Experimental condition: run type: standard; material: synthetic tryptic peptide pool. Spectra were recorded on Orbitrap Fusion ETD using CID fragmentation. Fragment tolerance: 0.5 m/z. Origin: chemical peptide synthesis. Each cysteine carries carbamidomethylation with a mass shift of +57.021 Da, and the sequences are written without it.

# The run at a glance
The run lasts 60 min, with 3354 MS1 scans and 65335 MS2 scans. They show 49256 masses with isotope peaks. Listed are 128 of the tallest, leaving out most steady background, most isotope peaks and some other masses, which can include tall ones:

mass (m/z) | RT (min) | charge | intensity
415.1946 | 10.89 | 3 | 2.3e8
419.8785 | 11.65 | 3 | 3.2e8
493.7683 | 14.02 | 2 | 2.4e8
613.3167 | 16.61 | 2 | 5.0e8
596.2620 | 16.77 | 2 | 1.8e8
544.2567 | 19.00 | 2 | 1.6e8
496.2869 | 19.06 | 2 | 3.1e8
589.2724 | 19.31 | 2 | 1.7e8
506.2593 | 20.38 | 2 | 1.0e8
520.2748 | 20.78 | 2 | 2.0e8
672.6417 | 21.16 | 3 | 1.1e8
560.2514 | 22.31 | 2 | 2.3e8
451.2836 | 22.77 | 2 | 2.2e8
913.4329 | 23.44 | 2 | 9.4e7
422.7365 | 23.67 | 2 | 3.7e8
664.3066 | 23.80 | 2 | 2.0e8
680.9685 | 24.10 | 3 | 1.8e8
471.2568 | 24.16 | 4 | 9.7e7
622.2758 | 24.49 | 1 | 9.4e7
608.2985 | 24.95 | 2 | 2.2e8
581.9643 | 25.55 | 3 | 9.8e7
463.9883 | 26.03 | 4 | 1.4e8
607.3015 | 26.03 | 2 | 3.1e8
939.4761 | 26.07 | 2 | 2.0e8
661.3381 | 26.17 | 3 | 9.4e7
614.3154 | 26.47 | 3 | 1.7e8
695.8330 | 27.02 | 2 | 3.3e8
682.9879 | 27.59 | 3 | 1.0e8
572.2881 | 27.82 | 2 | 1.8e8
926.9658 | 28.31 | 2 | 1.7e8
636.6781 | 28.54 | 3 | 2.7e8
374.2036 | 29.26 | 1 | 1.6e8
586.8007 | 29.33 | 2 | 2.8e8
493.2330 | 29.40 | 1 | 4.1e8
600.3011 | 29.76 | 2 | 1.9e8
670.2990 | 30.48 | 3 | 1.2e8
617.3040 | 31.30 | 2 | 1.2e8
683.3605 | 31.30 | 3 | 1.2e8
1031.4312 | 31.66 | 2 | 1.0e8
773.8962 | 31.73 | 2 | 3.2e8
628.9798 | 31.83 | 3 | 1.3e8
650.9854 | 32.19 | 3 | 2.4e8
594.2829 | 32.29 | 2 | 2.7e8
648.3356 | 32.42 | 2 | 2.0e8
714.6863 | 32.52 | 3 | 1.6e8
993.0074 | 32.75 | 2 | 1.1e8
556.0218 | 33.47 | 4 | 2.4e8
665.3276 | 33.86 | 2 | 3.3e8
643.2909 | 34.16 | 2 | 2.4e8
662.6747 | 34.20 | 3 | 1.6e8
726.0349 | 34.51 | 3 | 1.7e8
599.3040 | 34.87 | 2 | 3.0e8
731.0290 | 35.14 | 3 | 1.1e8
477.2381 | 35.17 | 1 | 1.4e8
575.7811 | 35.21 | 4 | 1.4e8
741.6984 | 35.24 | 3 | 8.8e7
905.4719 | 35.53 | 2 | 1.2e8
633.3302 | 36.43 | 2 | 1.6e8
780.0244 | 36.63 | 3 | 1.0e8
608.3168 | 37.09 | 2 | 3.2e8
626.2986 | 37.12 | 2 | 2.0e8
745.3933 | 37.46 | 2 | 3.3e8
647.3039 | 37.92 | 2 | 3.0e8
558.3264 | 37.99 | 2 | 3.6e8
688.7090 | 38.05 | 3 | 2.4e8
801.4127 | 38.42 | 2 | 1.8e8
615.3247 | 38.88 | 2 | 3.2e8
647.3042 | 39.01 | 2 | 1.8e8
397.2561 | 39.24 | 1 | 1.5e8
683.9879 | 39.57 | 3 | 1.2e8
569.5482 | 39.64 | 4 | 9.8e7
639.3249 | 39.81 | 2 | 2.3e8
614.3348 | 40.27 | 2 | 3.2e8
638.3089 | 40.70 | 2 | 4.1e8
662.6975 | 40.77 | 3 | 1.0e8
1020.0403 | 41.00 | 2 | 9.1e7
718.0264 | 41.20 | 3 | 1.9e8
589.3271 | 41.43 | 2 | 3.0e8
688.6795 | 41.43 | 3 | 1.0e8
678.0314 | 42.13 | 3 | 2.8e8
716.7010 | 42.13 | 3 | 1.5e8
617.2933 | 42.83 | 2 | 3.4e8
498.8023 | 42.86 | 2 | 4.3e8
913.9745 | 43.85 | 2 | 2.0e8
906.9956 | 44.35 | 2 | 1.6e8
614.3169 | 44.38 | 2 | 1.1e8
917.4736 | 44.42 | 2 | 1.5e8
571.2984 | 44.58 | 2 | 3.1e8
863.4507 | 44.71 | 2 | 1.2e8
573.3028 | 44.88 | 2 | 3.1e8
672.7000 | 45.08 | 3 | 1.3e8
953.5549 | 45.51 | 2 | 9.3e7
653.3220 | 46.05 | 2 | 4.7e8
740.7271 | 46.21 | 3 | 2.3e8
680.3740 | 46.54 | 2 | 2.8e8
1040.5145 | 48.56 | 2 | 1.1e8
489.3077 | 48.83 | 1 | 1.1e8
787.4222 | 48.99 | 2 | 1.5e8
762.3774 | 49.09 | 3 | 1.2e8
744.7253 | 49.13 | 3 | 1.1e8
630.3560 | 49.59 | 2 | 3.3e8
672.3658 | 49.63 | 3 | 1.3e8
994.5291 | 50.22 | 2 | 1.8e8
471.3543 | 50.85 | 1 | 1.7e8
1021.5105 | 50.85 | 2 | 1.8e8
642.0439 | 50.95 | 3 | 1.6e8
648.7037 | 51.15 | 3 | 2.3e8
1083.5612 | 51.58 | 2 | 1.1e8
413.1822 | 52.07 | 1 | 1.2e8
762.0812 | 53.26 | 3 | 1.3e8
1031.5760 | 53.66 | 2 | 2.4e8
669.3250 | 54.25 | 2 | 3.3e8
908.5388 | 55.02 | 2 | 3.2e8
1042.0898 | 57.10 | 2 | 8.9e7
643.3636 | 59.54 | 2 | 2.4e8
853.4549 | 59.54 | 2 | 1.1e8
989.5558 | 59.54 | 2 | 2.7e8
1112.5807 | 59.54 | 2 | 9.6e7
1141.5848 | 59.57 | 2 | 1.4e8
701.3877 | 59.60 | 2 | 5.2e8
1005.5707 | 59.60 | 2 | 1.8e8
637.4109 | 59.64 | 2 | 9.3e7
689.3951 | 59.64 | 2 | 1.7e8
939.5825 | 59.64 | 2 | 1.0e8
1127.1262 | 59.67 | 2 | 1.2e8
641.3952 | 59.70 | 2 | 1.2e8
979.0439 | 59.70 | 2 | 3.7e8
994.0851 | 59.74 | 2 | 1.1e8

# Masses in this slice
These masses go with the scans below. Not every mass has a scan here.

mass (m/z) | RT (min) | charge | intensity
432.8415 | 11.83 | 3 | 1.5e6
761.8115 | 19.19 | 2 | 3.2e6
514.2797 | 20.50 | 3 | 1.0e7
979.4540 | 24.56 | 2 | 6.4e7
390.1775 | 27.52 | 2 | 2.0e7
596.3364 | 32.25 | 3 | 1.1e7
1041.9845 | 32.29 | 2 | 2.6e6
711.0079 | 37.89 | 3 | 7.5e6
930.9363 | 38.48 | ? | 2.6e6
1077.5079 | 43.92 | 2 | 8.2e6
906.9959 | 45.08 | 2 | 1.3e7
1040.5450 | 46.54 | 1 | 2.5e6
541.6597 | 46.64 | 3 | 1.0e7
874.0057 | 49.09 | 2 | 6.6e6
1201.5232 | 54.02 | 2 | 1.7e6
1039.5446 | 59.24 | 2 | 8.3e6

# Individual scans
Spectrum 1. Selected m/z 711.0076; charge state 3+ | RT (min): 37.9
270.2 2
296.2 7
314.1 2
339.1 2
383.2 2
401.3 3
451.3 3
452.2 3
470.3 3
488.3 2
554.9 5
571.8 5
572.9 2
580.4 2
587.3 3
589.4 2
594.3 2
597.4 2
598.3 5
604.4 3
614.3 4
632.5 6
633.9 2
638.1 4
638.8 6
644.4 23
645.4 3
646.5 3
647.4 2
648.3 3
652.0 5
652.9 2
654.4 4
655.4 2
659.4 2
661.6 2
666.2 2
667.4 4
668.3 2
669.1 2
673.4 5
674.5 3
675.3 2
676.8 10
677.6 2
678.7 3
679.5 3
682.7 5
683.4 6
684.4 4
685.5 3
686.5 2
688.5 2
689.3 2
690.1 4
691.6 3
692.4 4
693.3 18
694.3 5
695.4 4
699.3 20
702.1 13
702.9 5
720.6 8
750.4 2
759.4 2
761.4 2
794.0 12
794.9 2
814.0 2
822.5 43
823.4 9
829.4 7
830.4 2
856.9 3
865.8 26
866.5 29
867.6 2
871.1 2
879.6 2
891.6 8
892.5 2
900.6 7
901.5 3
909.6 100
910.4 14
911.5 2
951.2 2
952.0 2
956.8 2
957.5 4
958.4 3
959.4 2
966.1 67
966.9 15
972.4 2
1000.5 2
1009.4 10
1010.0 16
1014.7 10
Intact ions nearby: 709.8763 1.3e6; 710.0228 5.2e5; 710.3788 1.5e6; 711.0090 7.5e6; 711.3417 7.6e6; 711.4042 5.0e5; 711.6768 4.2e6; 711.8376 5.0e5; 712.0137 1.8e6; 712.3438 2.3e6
Assigned peaks: 401.3 -> b4 | 451.3 -> y3 | 614.3 -> y4 | 644.4 -> y17^3 | 676.8 -> y11^2 | 692.4 -> b7 | 794.0 -> y13^2 | 822.5 -> y14^2 | 829.4 -> y6 | 830.4 -> y6 iso1 | 865.8 -> y15^2 | 909.6 -> y16^2 | 966.1 -> y17^2 | 1009.4 -> y18^2
Best hit: LSISSGFSGSHLESQYFER 0.99

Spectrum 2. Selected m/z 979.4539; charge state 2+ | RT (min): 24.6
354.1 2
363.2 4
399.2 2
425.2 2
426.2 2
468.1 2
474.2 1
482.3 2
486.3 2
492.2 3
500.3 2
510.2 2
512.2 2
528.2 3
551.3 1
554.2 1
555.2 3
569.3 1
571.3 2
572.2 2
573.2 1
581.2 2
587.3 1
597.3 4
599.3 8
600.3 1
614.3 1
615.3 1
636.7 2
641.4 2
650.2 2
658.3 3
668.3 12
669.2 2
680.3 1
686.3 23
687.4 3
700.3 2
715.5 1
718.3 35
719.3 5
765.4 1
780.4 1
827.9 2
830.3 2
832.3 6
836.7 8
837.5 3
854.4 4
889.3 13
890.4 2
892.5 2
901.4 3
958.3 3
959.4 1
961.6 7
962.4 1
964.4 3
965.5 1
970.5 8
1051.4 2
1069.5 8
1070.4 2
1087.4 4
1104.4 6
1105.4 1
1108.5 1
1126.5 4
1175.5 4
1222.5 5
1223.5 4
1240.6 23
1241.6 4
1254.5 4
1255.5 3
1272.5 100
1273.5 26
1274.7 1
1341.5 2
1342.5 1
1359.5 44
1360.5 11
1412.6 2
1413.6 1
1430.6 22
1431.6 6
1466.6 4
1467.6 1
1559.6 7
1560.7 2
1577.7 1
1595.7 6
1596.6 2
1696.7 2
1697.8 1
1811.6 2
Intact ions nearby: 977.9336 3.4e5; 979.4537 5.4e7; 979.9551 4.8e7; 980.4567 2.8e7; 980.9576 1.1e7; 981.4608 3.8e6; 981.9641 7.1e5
Assigned peaks: 363.2 -> y3 | 492.2 -> y4 | 528.2 -> b5 | 599.3 -> b6 | 600.3 -> b6 iso1 | 658.3 -> a7 | 668.3 -> b7-H2O | 669.2 -> b7-H2O iso1 | 686.3 -> b7 | 687.4 -> b7 iso1 | 718.3 -> y6 | 719.3 -> y6 iso1 | 832.3 -> y7 | 854.4 -> b9 | 889.3 -> y8 | 890.4 -> y8 iso1 | 901.4 -> y17^2 | 958.3 -> y9-H2O | 964.4 -> b10-H2O | 970.5 -> p-H2O^2 | 1051.4 -> b11-H2O | 1069.5 -> b11 | 1070.4 -> b11 iso1 | 1087.4 -> y10-NH3 | 1104.4 -> y10 | 1105.4 -> y10 iso1 | 1126.5 -> b12 | 1175.5 -> y11 | 1222.5 -> b13-H2O | 1240.6 -> b13 | 1241.6 -> b13 iso1 | 1254.5 -> y12-H2O | 1272.5 -> y12 | 1273.5 -> y12 iso1 | 1341.5 -> y13-H2O | 1359.5 -> y13 | 1360.5 -> y13 iso1 | 1412.6 -> y14-H2O | 1430.6 -> y14 | 1431.6 -> y14 iso1 | 1466.6 -> b15 | 1467.6 -> b15 iso1 | 1559.6 -> y15 | 1560.7 -> y15 iso1 | 1595.7 -> b16 | 1596.6 -> b16 iso1 | 1696.7 -> b17 | 1697.8 -> b17 iso1
Best hit: GVELEASPAQSGNPEETDK 0.99

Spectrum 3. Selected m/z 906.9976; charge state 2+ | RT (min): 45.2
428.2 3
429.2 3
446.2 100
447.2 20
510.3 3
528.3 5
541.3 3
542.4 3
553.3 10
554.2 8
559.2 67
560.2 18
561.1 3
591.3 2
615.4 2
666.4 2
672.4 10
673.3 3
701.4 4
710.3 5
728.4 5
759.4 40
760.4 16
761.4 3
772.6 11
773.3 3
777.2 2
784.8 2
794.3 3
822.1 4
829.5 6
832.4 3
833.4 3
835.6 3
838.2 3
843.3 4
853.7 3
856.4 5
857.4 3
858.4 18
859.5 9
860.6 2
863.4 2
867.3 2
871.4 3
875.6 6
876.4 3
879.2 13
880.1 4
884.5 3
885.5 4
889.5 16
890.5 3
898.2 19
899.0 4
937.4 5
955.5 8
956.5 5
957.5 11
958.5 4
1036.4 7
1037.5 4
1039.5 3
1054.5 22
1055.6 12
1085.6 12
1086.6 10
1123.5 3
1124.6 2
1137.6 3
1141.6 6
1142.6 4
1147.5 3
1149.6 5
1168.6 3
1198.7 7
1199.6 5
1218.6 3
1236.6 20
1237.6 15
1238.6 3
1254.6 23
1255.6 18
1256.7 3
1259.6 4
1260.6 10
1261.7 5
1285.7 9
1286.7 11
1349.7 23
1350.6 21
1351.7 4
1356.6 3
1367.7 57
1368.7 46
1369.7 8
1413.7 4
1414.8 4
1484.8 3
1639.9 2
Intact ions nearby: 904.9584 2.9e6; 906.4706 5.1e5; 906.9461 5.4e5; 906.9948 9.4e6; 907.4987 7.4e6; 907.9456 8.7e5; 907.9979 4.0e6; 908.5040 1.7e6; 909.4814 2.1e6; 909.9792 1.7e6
Assigned peaks: 428.2 -> y4-H2O | 446.2 -> y4 | 447.2 -> y4 iso1 | 510.3 -> b7-H2O | 528.3 -> b7 | 541.3 -> y5-H2O | 559.2 -> y5 | 560.2 -> y5 iso1 | 615.4 -> b8 | 672.4 -> y6 | 673.3 -> y6 iso1 | 710.3 -> b9-H2O | 728.4 -> b9 | 759.4 -> y7 | 760.4 -> y7 iso1 | 856.4 -> b10 | 857.4 -> b10 iso1 | 858.4 -> y8 | 859.5 -> y8 iso1 | 871.4 -> y18^2 | 898.2 -> p-H2O^2 | 937.4 -> b11-H2O | 955.5 -> b11 | 956.5 -> b11 iso1 | 957.5 -> y9 | 958.5 -> y9 iso1 | 1036.4 -> b12-H2O | 1054.5 -> b12 | 1055.6 -> b12 iso1 | 1085.6 -> y10 | 1086.6 -> y10 iso1 | 1123.5 -> b13-H2O | 1141.6 -> b13 | 1142.6 -> b13 iso1 | 1198.7 -> y11 | 1199.6 -> y11 iso1 | 1236.6 -> b14-H2O | 1254.6 -> b14 | 1255.6 -> b14 iso1 | 1285.7 -> y12 | 1349.7 -> b15-H2O | 1367.7 -> b15 | 1368.7 -> b15 iso1 | 1413.7 -> y14 | 1414.8 -> y14 iso1 | 1484.8 -> y15
Best hit: AAGEAGASLQVVSLLPSSR 0.99

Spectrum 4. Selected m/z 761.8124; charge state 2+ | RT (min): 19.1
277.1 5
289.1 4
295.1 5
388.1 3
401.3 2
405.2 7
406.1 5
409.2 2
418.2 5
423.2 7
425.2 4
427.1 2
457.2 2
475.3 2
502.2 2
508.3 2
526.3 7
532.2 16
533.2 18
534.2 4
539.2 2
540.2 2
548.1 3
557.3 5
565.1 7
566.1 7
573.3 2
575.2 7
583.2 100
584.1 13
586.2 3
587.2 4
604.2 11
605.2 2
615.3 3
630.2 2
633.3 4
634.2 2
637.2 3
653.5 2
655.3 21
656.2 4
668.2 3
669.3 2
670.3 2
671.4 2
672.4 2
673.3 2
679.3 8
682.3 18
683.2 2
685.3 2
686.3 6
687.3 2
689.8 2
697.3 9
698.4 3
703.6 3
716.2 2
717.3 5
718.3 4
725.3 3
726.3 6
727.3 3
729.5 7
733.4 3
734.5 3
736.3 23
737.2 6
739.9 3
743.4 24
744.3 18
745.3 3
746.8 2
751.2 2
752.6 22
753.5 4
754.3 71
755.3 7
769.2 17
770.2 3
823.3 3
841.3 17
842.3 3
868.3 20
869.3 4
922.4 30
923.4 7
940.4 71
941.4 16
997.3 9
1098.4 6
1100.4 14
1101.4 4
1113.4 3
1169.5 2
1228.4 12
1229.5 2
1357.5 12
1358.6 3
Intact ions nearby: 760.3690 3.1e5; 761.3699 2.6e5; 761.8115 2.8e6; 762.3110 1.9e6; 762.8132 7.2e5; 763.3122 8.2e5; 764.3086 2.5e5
Assigned peaks: 277.1 -> y2-H2O | 295.1 -> y2 | 405.2 -> y3-H2O | 423.2 -> y3 | 425.2 -> b4 | 508.3 -> b5-H2O | 526.3 -> b5 | 565.1 -> y4-H2O | 566.1 -> y4-NH3 | 583.2 -> y4 | 584.1 -> y4 iso1 | 637.2 -> b6-H2O | 655.3 -> b6 | 656.2 -> b6 iso1 | 679.3 -> b12^2 | 682.3 -> y5 | 683.2 -> y5 iso1 | 726.3 -> a7 | 736.3 -> b7-H2O | 737.2 -> b7-H2O iso1 | 751.2 -> y6-H2O | 752.6 -> p-H2O^2 | 754.3 -> b7 | 755.3 -> b7 iso1 | 769.2 -> y6 | 770.2 -> y6 iso1 | 823.3 -> b8-H2O | 841.3 -> b8 | 842.3 -> b8 iso1 | 868.3 -> y7 | 869.3 -> y7 iso1 | 922.4 -> b9-H2O | 923.4 -> b9-H2O iso1 | 940.4 -> b9 | 941.4 -> b9 iso1 | 997.3 -> y8 | 1098.4 -> y9 | 1100.4 -> b10 | 1101.4 -> b10 iso1 | 1169.5 -> y10 | 1228.4 -> b11 | 1229.5 -> b11 iso1 | 1357.5 -> b12 | 1358.6 -> b12 iso1
Best hit: HSEATEVSVCQEM[Oxidation] 0.99

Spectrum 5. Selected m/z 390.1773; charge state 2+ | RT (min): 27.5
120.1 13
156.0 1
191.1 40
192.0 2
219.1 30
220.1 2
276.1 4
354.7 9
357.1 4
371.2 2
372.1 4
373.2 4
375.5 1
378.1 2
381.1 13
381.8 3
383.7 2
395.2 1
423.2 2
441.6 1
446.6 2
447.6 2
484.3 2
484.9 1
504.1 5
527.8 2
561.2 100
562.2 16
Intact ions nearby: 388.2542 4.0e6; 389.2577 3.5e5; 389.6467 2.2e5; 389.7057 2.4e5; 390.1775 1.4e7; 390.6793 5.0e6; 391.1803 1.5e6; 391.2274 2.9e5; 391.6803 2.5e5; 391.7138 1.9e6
Assigned peaks: 120.1 -> F immonium | 156.0 -> y1 | 191.1 -> a2 | 219.1 -> b2 | 276.1 -> b3 | 354.7 -> y6^2 | 357.1 -> y3 | 381.1 -> p-H2O^2 | 423.2 -> b4 | 504.1 -> y4 | 561.2 -> y5 | 562.2 -> y5 iso1
Best hit: AFGFNSH 0.99

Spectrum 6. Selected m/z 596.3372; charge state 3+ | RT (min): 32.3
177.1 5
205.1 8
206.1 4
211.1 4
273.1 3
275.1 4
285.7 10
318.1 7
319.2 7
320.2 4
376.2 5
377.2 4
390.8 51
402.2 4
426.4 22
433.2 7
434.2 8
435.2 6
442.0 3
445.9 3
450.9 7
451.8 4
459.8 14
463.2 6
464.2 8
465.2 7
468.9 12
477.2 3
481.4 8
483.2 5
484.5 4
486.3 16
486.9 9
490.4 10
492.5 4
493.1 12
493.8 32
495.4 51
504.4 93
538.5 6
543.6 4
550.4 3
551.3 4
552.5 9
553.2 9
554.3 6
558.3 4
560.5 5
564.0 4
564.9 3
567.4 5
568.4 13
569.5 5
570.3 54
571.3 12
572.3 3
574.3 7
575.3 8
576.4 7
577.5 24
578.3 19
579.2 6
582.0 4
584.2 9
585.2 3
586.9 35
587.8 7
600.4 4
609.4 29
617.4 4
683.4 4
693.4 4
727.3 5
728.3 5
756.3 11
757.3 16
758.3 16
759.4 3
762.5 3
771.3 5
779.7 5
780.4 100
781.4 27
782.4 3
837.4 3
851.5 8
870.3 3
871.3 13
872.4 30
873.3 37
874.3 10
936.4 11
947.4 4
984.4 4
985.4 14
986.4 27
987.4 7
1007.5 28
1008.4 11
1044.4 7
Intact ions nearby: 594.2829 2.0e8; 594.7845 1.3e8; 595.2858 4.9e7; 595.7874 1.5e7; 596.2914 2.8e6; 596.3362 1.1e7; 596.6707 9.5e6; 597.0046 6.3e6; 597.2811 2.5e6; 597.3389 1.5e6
Assigned peaks: 285.7 -> y6^2 | 390.8 -> y8^2 | 402.2 -> y4 | 426.4 -> y9^2 | 459.8 -> b10-H2O^2 | 468.9 -> b10^2 | 495.4 -> b11-H2O^2 | 504.4 -> b11^2 | 553.2 -> b12^2 or y6-NH3 | 570.3 -> y6 | 571.3 -> y6 iso1 | 609.4 -> b13^2 | 683.4 -> y7 | 780.4 -> y8 | 781.4 -> y8 iso1 | 837.4 -> b9 | 851.5 -> y9 | 936.4 -> b10 | 1007.5 -> b11 | 1008.4 -> b11 iso1
Best hit: SSAPRGPPSVAPLPAGIGR 0.99

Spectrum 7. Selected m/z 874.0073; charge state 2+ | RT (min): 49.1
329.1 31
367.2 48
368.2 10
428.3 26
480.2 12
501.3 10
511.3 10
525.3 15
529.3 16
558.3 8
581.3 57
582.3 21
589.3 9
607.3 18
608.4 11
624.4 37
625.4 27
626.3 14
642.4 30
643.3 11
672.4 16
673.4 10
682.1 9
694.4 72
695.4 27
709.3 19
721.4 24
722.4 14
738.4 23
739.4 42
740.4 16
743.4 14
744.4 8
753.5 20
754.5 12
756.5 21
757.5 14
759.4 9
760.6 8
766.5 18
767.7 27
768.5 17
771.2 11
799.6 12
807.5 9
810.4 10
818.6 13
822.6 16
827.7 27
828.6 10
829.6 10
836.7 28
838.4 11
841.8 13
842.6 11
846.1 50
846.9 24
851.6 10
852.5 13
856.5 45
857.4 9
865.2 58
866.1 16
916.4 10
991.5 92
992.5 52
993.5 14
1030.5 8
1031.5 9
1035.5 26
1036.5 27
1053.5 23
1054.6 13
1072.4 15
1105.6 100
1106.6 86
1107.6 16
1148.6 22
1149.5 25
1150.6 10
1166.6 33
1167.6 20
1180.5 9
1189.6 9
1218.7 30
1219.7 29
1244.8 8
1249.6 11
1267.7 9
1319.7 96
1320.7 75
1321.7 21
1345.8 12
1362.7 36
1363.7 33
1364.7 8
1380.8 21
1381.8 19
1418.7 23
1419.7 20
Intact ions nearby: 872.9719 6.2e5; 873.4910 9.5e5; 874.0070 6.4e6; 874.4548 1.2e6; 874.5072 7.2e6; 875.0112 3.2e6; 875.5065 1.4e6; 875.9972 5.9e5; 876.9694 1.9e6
Assigned peaks: 329.1 -> b3 | 367.2 -> y3 | 368.2 -> y3 iso1 | 428.3 -> b4 | 480.2 -> y4 | 501.3 -> a5 | 511.3 -> b5-H2O | 529.3 -> b5 | 581.3 -> y5 | 582.3 -> y5 iso1 | 624.4 -> b6-H2O | 642.4 -> b6 | 643.3 -> b6 iso1 | 694.4 -> y6 | 695.4 -> y6 iso1 | 738.4 -> b7-H2O | 739.4 -> b7-NH3 | 740.4 -> b7-NH3 iso1 | 756.5 -> b7 | 766.5 -> y14^2 | 807.5 -> y7 | 865.2 -> p-H2O^2 | 991.5 -> y9 | 992.5 -> y9 iso1 | 1035.5 -> b10-H2O | 1036.5 -> b10-NH3 | 1053.5 -> b10 | 1054.6 -> b10 iso1 | 1105.6 -> y10 | 1106.6 -> y10 iso1 | 1166.6 -> b11 | 1167.6 -> b11 iso1 | 1218.7 -> y11 | 1219.7 -> y11 iso1 | 1267.7 -> b12 | 1319.7 -> y12 | 1320.7 -> y12 iso1 | 1362.7 -> b13-H2O | 1363.7 -> b13-H2O iso1 | 1380.8 -> b13 | 1381.8 -> b13 iso1 | 1418.7 -> y13 | 1419.7 -> y13 iso1
Best hit: TNLVTINPSIITLKYG 0.99

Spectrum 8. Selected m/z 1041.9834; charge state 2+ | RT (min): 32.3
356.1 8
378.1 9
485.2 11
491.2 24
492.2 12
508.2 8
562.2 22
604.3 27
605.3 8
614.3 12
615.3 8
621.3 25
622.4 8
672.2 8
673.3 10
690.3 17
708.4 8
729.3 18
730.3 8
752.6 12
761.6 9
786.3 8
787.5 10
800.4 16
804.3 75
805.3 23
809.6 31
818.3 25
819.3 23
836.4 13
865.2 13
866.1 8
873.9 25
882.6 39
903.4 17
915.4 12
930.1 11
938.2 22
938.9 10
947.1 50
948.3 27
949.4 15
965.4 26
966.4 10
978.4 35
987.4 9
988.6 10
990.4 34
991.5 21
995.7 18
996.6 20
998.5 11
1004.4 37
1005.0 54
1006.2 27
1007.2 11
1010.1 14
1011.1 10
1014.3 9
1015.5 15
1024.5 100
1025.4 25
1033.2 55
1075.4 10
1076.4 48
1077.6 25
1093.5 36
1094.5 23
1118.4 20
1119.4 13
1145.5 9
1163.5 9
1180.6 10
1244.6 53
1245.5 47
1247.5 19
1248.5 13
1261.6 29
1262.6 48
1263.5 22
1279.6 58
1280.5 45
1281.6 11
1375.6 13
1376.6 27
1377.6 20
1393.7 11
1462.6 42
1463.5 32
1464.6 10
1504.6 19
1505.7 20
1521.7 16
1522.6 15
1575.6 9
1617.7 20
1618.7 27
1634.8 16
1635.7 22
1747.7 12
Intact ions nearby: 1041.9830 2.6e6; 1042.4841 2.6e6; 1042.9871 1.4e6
Assigned peaks: 378.1 -> b3-NH3 | 491.2 -> b4-NH3 | 508.2 -> b4 | 562.2 -> y5 | 604.3 -> b5-NH3 | 605.3 -> b5-NH3 iso1 | 621.3 -> b5 | 622.4 -> b5 iso1 | 672.2 -> y6-H2O | 690.3 -> b6-H2O or y6 | 708.4 -> b6 | 786.3 -> y7-H2O | 804.3 -> y7 | 805.3 -> y7 iso1 | 836.4 -> b7 | 882.6 -> b15^2 | 903.4 -> y8 | 947.1 -> b16^2 | 965.4 -> b8 | 966.4 -> b8 iso1 | 978.4 -> y17^2 | 990.4 -> y9 | 991.5 -> y9 iso1 | 1004.4 -> b17^2 | 1033.2 -> p-H2O^2 | 1075.4 -> b9-H2O | 1076.4 -> b9-NH3 | 1077.6 -> b9-NH3 iso1 | 1093.5 -> b9 | 1094.5 -> b9 iso1 | 1118.4 -> y10 | 1119.4 -> y10 iso1 | 1163.5 -> b10-NH3 | 1180.6 -> b10 | 1247.5 -> y11 | 1248.5 -> y11 iso1 | 1261.6 -> b11-H2O | 1262.6 -> b11-NH3 | 1263.5 -> b11-NH3 iso1 | 1279.6 -> b11 | 1280.5 -> b11 iso1 | 1375.6 -> y12 | 1376.6 -> b12-NH3 | 1377.6 -> b12-NH3 iso1 | 1393.7 -> b12 | 1462.6 -> y13 | 1463.5 -> y13 iso1 | 1504.6 -> b13-NH3 | 1505.7 -> b13-NH3 iso1 | 1521.7 -> b13 | 1522.6 -> b13 iso1 | 1575.6 -> y14 | 1617.7 -> b14-NH3 | 1634.8 -> b14
Best hit: QHELLSQEQSVNQLEEDG 0.99

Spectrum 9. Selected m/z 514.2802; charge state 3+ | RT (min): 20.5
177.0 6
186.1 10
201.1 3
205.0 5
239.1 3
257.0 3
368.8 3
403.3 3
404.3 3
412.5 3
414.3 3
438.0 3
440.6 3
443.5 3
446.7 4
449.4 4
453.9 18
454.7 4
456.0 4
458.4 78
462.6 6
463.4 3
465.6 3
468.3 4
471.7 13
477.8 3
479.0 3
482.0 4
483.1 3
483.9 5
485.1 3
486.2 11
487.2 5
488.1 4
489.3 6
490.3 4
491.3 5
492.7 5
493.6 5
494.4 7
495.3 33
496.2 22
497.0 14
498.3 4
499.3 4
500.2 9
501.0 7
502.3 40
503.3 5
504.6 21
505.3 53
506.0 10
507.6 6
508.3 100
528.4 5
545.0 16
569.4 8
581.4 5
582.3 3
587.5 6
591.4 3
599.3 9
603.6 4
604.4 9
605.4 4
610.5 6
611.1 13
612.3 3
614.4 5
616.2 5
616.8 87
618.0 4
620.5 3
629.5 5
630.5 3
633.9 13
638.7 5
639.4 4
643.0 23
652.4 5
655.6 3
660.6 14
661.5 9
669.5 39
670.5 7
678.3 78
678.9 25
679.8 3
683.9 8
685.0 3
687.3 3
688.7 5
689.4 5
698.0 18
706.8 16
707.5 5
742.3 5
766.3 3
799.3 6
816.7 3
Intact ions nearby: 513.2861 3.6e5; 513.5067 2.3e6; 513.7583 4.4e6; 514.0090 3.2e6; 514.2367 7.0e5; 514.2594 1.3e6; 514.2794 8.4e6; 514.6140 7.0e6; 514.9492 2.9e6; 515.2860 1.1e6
Assigned peaks: 186.1 -> b2 | 257.0 -> b3 | 471.7 -> b9^2 | 486.2 -> y4 | 487.2 -> y4 iso1 | 495.3 -> y13^3 | 500.2 -> b5-H2O | 508.3 -> p-H2O^3 | 599.3 -> y5 | 633.9 -> y11-H2O^2 | 643.0 -> y11^2 | 669.5 -> y12-H2O^2 | 678.3 -> y12^2 | 698.0 -> b13^2
Best hit: GKAFNISSHLTTHK 0.50 / GKAFNLSSHLTTHK 0.50

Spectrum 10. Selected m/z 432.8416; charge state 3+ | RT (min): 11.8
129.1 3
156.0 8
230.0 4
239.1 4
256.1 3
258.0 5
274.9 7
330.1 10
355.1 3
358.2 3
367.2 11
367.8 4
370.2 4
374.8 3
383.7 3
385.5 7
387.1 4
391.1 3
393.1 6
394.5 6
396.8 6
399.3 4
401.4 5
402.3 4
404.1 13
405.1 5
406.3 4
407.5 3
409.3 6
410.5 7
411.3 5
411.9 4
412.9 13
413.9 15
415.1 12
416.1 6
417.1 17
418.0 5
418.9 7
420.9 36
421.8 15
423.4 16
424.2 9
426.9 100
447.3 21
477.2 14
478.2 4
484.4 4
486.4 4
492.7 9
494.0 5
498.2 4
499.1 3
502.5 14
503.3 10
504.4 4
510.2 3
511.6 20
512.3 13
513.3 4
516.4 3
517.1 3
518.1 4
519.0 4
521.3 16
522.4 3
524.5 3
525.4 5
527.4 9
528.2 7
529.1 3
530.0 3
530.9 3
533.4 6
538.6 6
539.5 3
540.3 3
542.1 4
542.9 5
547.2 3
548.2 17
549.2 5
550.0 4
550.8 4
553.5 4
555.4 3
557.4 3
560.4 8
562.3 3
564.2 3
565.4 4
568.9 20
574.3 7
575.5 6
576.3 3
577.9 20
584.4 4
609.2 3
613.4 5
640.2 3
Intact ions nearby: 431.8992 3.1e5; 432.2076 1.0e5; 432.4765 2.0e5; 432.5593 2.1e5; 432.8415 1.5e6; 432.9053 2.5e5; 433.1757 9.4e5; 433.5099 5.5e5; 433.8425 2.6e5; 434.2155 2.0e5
Assigned peaks: 330.1 -> y3 | 367.2 -> y7^2 | 404.1 -> b3 | 426.9 -> p-H2O^3 | 447.3 -> y8^2 | 477.2 -> y4 | 478.2 -> y4 iso1 | 511.6 -> y9^2 | 548.2 -> y5 | 549.2 -> y5 iso1 | 568.9 -> y10^2
Best hit: CNECGKAFSHS 0.85 / CNECGKAFSSH 0.05

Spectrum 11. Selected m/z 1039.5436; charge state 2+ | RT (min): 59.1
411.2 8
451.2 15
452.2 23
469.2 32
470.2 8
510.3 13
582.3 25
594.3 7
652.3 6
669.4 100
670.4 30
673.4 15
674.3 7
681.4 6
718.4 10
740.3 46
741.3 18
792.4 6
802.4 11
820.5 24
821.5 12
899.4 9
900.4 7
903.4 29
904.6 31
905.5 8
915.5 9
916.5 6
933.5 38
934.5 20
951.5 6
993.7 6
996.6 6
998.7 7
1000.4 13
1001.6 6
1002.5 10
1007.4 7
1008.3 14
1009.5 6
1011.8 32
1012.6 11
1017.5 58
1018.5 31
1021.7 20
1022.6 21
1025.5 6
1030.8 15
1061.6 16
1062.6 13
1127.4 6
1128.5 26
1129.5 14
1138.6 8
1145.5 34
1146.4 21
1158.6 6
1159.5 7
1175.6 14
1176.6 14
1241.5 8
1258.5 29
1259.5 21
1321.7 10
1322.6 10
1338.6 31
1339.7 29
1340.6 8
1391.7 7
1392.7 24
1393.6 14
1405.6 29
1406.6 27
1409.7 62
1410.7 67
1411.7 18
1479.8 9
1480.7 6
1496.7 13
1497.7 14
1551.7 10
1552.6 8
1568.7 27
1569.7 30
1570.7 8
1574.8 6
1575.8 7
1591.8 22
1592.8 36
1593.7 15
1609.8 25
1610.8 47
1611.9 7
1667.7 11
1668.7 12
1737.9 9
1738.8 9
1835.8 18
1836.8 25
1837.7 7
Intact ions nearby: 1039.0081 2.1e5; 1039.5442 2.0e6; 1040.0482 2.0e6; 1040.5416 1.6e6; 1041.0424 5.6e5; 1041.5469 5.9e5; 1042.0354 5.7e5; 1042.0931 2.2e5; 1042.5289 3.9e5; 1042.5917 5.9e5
Assigned peaks: 411.2 -> b4 | 451.2 -> y4-H2O | 452.2 -> y4-NH3 | 469.2 -> y4 | 470.2 -> y4 iso1 | 510.3 -> b5 | 582.3 -> y5 | 652.3 -> y6-NH3 | 669.4 -> y6 | 670.4 -> y6 iso1 | 673.4 -> b6 | 674.3 -> b6 iso1 | 740.3 -> y7 | 741.3 -> y7 iso1 | 792.4 -> a7 | 802.4 -> b7-H2O | 820.5 -> b7 | 821.5 -> b7 iso1 | 903.4 -> y8 | 915.5 -> b8-H2O | 933.5 -> b8 | 934.5 -> b8 iso1 | 1000.4 -> y9-NH3 | 1017.5 -> y9 | 1018.5 -> y9 iso1 | 1030.8 -> p-H2O^2 | 1061.6 -> b9 | 1062.6 -> b9 iso1 | 1127.4 -> y10-H2O | 1128.5 -> y10-NH3 | 1129.5 -> y10-NH3 iso1 | 1145.5 -> y10 | 1146.4 -> y10 iso1 | 1158.6 -> b10-NH3 | 1175.6 -> b10 | 1241.5 -> y11-NH3 | 1258.5 -> y11 | 1259.5 -> y11 iso1 | 1321.7 -> b11-NH3 | 1322.6 -> b11-NH3 iso1 | 1338.6 -> b11 | 1339.7 -> b11 iso1 | 1391.7 -> b12-H2O | 1392.7 -> b12-NH3 | 1393.6 -> b12-NH3 iso1 | 1405.6 -> y12 | 1406.6 -> y12 iso1 | 1409.7 -> b12 | 1410.7 -> b12 iso1 | 1479.8 -> b13-NH3 | 1480.7 -> b13-NH3 iso1 | 1496.7 -> b13 | 1497.7 -> b13 iso1 | 1551.7 -> y13-NH3 | 1552.6 -> y13-NH3 iso1 | 1568.7 -> y13 | 1569.7 -> y13 iso1 | 1591.8 -> b14-H2O | 1609.8 -> b14 | 1667.7 -> y14 | 1668.7 -> y14 iso1 | 1737.9 -> b15 | 1738.8 -> b15 iso1
Best hit: SPLIVYFLQNYASLQQHG 0.99

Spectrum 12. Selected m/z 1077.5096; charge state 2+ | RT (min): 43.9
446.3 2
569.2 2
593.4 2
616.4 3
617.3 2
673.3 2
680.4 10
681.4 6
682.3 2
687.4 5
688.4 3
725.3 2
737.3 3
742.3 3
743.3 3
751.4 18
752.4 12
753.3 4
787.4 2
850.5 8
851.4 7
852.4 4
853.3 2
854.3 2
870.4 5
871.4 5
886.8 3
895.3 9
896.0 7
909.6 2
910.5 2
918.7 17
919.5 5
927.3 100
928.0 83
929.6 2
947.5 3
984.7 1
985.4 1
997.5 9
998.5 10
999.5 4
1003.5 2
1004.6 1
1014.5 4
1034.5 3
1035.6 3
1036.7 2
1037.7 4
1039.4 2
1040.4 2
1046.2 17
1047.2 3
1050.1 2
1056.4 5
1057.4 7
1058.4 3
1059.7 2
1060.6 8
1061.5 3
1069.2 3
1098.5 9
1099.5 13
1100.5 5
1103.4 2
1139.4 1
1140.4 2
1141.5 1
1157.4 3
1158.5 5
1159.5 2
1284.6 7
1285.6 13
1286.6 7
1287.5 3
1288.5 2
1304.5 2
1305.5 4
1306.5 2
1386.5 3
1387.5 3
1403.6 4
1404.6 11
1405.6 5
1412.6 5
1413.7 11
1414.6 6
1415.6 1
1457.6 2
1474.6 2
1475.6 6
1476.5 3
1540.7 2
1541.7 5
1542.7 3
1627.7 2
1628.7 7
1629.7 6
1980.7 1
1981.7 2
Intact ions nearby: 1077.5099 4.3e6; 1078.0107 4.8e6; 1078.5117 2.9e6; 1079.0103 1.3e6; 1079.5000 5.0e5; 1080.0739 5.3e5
Assigned peaks: 446.3 -> y4 | 593.4 -> y5 | 680.4 -> y6 | 681.4 -> y6 iso1 | 725.3 -> b6-NH3 | 742.3 -> b6 | 751.4 -> y7 | 850.5 -> y8 | 870.4 -> b7 | 927.3 -> y16^2 | 997.5 -> y9 | 1039.4 -> b8-NH3 | 1056.4 -> b8 | 1098.5 -> y10 | 1157.4 -> b9 | 1284.6 -> y11 | 1304.5 -> b10 | 1403.6 -> b11 | 1412.6 -> y12
Best hit: WDPQSQQWTFVASM[Oxidation]SIAR 0.99

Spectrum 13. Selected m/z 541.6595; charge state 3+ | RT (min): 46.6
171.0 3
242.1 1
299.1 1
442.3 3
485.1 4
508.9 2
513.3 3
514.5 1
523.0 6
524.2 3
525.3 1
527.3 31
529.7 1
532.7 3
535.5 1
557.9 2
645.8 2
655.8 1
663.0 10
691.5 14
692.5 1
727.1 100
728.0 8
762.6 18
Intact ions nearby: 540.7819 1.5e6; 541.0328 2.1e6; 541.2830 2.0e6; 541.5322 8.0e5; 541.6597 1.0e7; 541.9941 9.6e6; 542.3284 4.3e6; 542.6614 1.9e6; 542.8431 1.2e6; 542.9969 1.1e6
Assigned peaks: 171.0 -> b2 | 485.1 -> y14^3 | 663.0 -> y12^2 | 691.5 -> y13^2 | 727.1 -> y14^2
Best hit: AVAGPLGVTHFLILSK 0.90

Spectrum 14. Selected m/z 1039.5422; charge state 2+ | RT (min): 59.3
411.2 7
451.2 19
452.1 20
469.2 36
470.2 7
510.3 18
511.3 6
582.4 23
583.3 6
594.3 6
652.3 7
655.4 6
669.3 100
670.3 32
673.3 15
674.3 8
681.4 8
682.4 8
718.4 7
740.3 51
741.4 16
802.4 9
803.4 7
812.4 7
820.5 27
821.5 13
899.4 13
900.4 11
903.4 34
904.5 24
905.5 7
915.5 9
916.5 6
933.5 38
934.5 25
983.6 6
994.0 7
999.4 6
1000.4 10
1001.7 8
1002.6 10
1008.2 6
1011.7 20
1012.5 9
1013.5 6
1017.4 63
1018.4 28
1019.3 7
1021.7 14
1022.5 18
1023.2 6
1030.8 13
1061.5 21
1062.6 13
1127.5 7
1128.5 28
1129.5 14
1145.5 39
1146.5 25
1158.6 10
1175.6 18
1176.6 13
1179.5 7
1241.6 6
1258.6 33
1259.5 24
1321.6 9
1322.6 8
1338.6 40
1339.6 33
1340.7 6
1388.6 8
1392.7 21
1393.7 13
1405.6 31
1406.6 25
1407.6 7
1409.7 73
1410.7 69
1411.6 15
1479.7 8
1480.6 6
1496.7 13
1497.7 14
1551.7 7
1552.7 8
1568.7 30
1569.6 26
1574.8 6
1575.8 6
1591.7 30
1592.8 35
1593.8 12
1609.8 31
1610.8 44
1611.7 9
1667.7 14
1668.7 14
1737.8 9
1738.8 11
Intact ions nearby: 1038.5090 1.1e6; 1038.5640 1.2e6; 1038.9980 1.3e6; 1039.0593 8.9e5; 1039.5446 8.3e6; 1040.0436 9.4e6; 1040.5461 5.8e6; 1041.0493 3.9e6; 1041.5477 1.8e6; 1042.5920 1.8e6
Same precursor as scan 11 and at about the same time. Recurring here: that scan's y7, y8, y9, y10, y11, y12, y13 and y14.
Assigned peaks: 411.2 -> b4 | 451.2 -> y4-H2O | 452.1 -> y4-NH3 | 469.2 -> y4 | 470.2 -> y4 iso1 | 510.3 -> b5 | 511.3 -> b5 iso1 | 582.4 -> y5 | 583.3 -> y5 iso1 | 652.3 -> y6-NH3 | 655.4 -> b6-H2O | 669.3 -> y6 | 670.3 -> y6 iso1 | 673.3 -> b6 | 674.3 -> b6 iso1 | 740.3 -> y7 | 741.4 -> y7 iso1 | 802.4 -> b7-H2O | 820.5 -> b7 | 821.5 -> b7 iso1 | 903.4 -> y8 | 904.5 -> y8 iso1 | 915.5 -> b8-H2O | 933.5 -> b8 | 934.5 -> b8 iso1 | 999.4 -> y9-H2O | 1000.4 -> y9-NH3 | 1017.4 -> y9 | 1018.4 -> y9 iso1 | 1030.8 -> p-H2O^2 | 1061.5 -> b9 | 1062.6 -> b9 iso1 | 1127.5 -> y10-H2O | 1128.5 -> y10-NH3 | 1129.5 -> y10-NH3 iso1 | 1145.5 -> y10 | 1146.5 -> y10 iso1 | 1158.6 -> b10-NH3 | 1175.6 -> b10 | 1176.6 -> b10 iso1 | 1241.6 -> y11-NH3 | 1258.6 -> y11 | 1259.5 -> y11 iso1 | 1321.6 -> b11-NH3 | 1322.6 -> b11-NH3 iso1 | 1338.6 -> b11 | 1339.6 -> b11 iso1 | 1388.6 -> y12-NH3 | 1392.7 -> b12-NH3 | 1393.7 -> b12-NH3 iso1 | 1405.6 -> y12 | 1406.6 -> y12 iso1 | 1409.7 -> b12 | 1410.7 -> b12 iso1 | 1479.7 -> b13-NH3 | 1480.6 -> b13-NH3 iso1 | 1496.7 -> b13 | 1497.7 -> b13 iso1 | 1551.7 -> y13-NH3 | 1552.7 -> y13-NH3 iso1 | 1568.7 -> y13 | 1569.6 -> y13 iso1 | 1591.7 -> b14-H2O | 1592.8 -> b14-NH3 | 1593.8 -> b14-NH3 iso1 | 1609.8 -> b14 | 1667.7 -> y14 | 1668.7 -> y14 iso1 | 1737.8 -> b15 | 1738.8 -> b15 iso1
Best hit: SPLIVYFLQNYASLQQHG 0.99

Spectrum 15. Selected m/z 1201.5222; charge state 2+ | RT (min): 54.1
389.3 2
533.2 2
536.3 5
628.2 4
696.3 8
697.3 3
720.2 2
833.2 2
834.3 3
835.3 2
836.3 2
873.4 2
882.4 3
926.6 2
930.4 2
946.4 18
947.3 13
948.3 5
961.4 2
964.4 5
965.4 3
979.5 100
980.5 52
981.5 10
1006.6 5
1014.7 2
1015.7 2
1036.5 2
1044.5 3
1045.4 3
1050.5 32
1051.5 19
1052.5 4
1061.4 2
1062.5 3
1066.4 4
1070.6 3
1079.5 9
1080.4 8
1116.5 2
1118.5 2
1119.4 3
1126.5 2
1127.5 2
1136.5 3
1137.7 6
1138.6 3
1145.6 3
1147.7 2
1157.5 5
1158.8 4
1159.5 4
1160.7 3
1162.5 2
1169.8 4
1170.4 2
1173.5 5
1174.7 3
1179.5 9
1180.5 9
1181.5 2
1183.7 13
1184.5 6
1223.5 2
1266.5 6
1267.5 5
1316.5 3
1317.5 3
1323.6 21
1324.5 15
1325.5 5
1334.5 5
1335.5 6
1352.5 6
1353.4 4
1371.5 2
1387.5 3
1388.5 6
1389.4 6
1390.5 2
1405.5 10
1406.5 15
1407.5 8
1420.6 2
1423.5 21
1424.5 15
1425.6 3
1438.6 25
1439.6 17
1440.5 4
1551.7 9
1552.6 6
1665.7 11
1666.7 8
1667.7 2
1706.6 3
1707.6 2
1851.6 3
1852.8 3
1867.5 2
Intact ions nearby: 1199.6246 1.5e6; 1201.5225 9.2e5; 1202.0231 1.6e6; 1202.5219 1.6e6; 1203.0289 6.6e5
Assigned peaks: 389.3 -> y3 | 533.2 -> b4-H2O | 536.3 -> y4 | 696.3 -> y5 | 697.3 -> y5 iso1 | 720.2 -> b5-NH3 | 833.2 -> b6-H2O | 834.3 -> b6-NH3 | 835.3 -> b6-NH3 iso1 | 882.4 -> y6 | 946.4 -> b7-H2O | 961.4 -> y7-H2O | 964.4 -> b7 | 965.4 -> b7 iso1 | 979.5 -> y7 | 980.5 -> y7 iso1 | 1050.5 -> y8 | 1051.5 -> y8 iso1 | 1061.4 -> b8-H2O | 1062.5 -> b8-NH3 | 1079.5 -> b8 | 1118.5 -> b9-H2O | 1119.4 -> b9-NH3 | 1136.5 -> b9 | 1162.5 -> y9-NH3 | 1179.5 -> y9 | 1223.5 -> b10 | 1266.5 -> y10 | 1267.5 -> y10 iso1 | 1323.6 -> y11 | 1324.5 -> y11 iso1 | 1334.5 -> b11-H2O | 1335.5 -> b11-NH3 | 1352.5 -> b11 | 1353.4 -> b11 iso1 | 1405.5 -> b12-H2O | 1406.5 -> b12-NH3 | 1407.5 -> b12-NH3 iso1 | 1420.6 -> y12-H2O | 1423.5 -> b12 | 1424.5 -> b12 iso1 | 1438.6 -> y12 | 1439.6 -> y12 iso1 | 1551.7 -> y13 | 1552.6 -> y13 iso1 | 1665.7 -> y14 | 1666.7 -> y14 iso1 | 1706.6 -> b14 | 1707.6 -> b14 iso1
Best hit: ENFCWNLDGSEAPWCFTLR 0.99

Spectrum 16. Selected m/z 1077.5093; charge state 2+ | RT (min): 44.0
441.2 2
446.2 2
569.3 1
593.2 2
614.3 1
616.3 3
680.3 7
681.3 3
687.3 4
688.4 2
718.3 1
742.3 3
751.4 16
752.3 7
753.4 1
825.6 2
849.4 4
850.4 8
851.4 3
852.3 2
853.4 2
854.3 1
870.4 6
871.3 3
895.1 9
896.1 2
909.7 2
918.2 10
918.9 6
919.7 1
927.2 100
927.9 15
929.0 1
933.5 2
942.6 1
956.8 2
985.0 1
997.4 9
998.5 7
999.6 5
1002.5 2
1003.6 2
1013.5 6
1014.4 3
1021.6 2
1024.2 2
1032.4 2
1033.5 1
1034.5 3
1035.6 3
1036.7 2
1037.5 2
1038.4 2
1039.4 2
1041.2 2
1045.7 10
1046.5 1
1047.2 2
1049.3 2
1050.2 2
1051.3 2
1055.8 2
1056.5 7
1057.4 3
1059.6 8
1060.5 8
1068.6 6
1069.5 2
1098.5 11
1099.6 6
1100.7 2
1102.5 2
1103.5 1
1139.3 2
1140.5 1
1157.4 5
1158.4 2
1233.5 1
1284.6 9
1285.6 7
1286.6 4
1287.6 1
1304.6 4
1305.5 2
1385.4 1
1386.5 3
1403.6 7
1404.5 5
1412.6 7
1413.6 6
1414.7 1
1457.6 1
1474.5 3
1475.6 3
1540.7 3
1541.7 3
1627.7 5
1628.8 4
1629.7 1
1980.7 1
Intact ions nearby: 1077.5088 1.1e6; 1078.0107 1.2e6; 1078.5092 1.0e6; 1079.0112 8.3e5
The same precursor as scan 12 and at about the same time. Recurring here: scan 12's y6, y7, y8, y9, y10, y11, y12 and y16^2.
Assigned peaks: 446.2 -> y4 | 593.2 -> y5 | 680.3 -> y6 | 681.3 -> y6 iso1 | 742.3 -> b6 | 751.4 -> y7 | 752.3 -> y7 iso1 | 850.4 -> y8 | 851.4 -> y8 iso1 | 870.4 -> b7 | 871.3 -> b7 iso1 | 918.2 -> y16-H2O^2 | 927.2 -> y16^2 | 997.4 -> y9 | 998.5 -> y9 iso1 | 1056.5 -> b8 | 1057.4 -> b8 iso1 | 1068.6 -> p-H2O^2 | 1098.5 -> y10 | 1099.6 -> y10 iso1 | 1157.4 -> b9 | 1158.4 -> b9 iso1 | 1284.6 -> y11 | 1285.6 -> y11 iso1 | 1304.6 -> b10 | 1305.5 -> b10 iso1 | 1386.5 -> b11-NH3 | 1403.6 -> b11 | 1404.5 -> b11 iso1 | 1412.6 -> y12 | 1413.6 -> y12 iso1 | 1474.5 -> b12 | 1475.6 -> b12 iso1 | 1540.7 -> y13 | 1541.7 -> y13 iso1 | 1627.7 -> y14 | 1628.8 -> y14 iso1
Best hit: WDPQSQQWTFVASM[Oxidation]SIAR 0.99

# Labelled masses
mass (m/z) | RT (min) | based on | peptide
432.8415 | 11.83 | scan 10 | CNECGKAFSHS
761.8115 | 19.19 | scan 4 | HSEATEVSVCQEM[Oxidation]
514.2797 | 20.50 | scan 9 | GKAFNISSHLTTHK (I or L uncertain)
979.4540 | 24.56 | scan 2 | GVELEASPAQSGNPEETDK
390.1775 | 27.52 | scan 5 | AFGFNSH
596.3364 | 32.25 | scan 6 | SSAPRGPPSVAPLPAGIGR
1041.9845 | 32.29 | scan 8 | QHELLSQEQSVNQLEEDG
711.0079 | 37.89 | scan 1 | LSISSGFSGSHLESQYFER
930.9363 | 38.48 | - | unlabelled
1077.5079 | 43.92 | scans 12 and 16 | WDPQSQQWTFVASM[Oxidation]SIAR
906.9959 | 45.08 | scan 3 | AAGEAGASLQVVSLLPSSR
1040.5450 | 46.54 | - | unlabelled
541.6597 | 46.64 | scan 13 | AVAGPLGVTHFLILSK
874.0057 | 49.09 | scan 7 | TNLVTINPSIITLKYG
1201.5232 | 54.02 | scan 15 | ENFCWNLDGSEAPWCFTLR
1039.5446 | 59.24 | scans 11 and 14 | SPLIVYFLQNYASLQQHG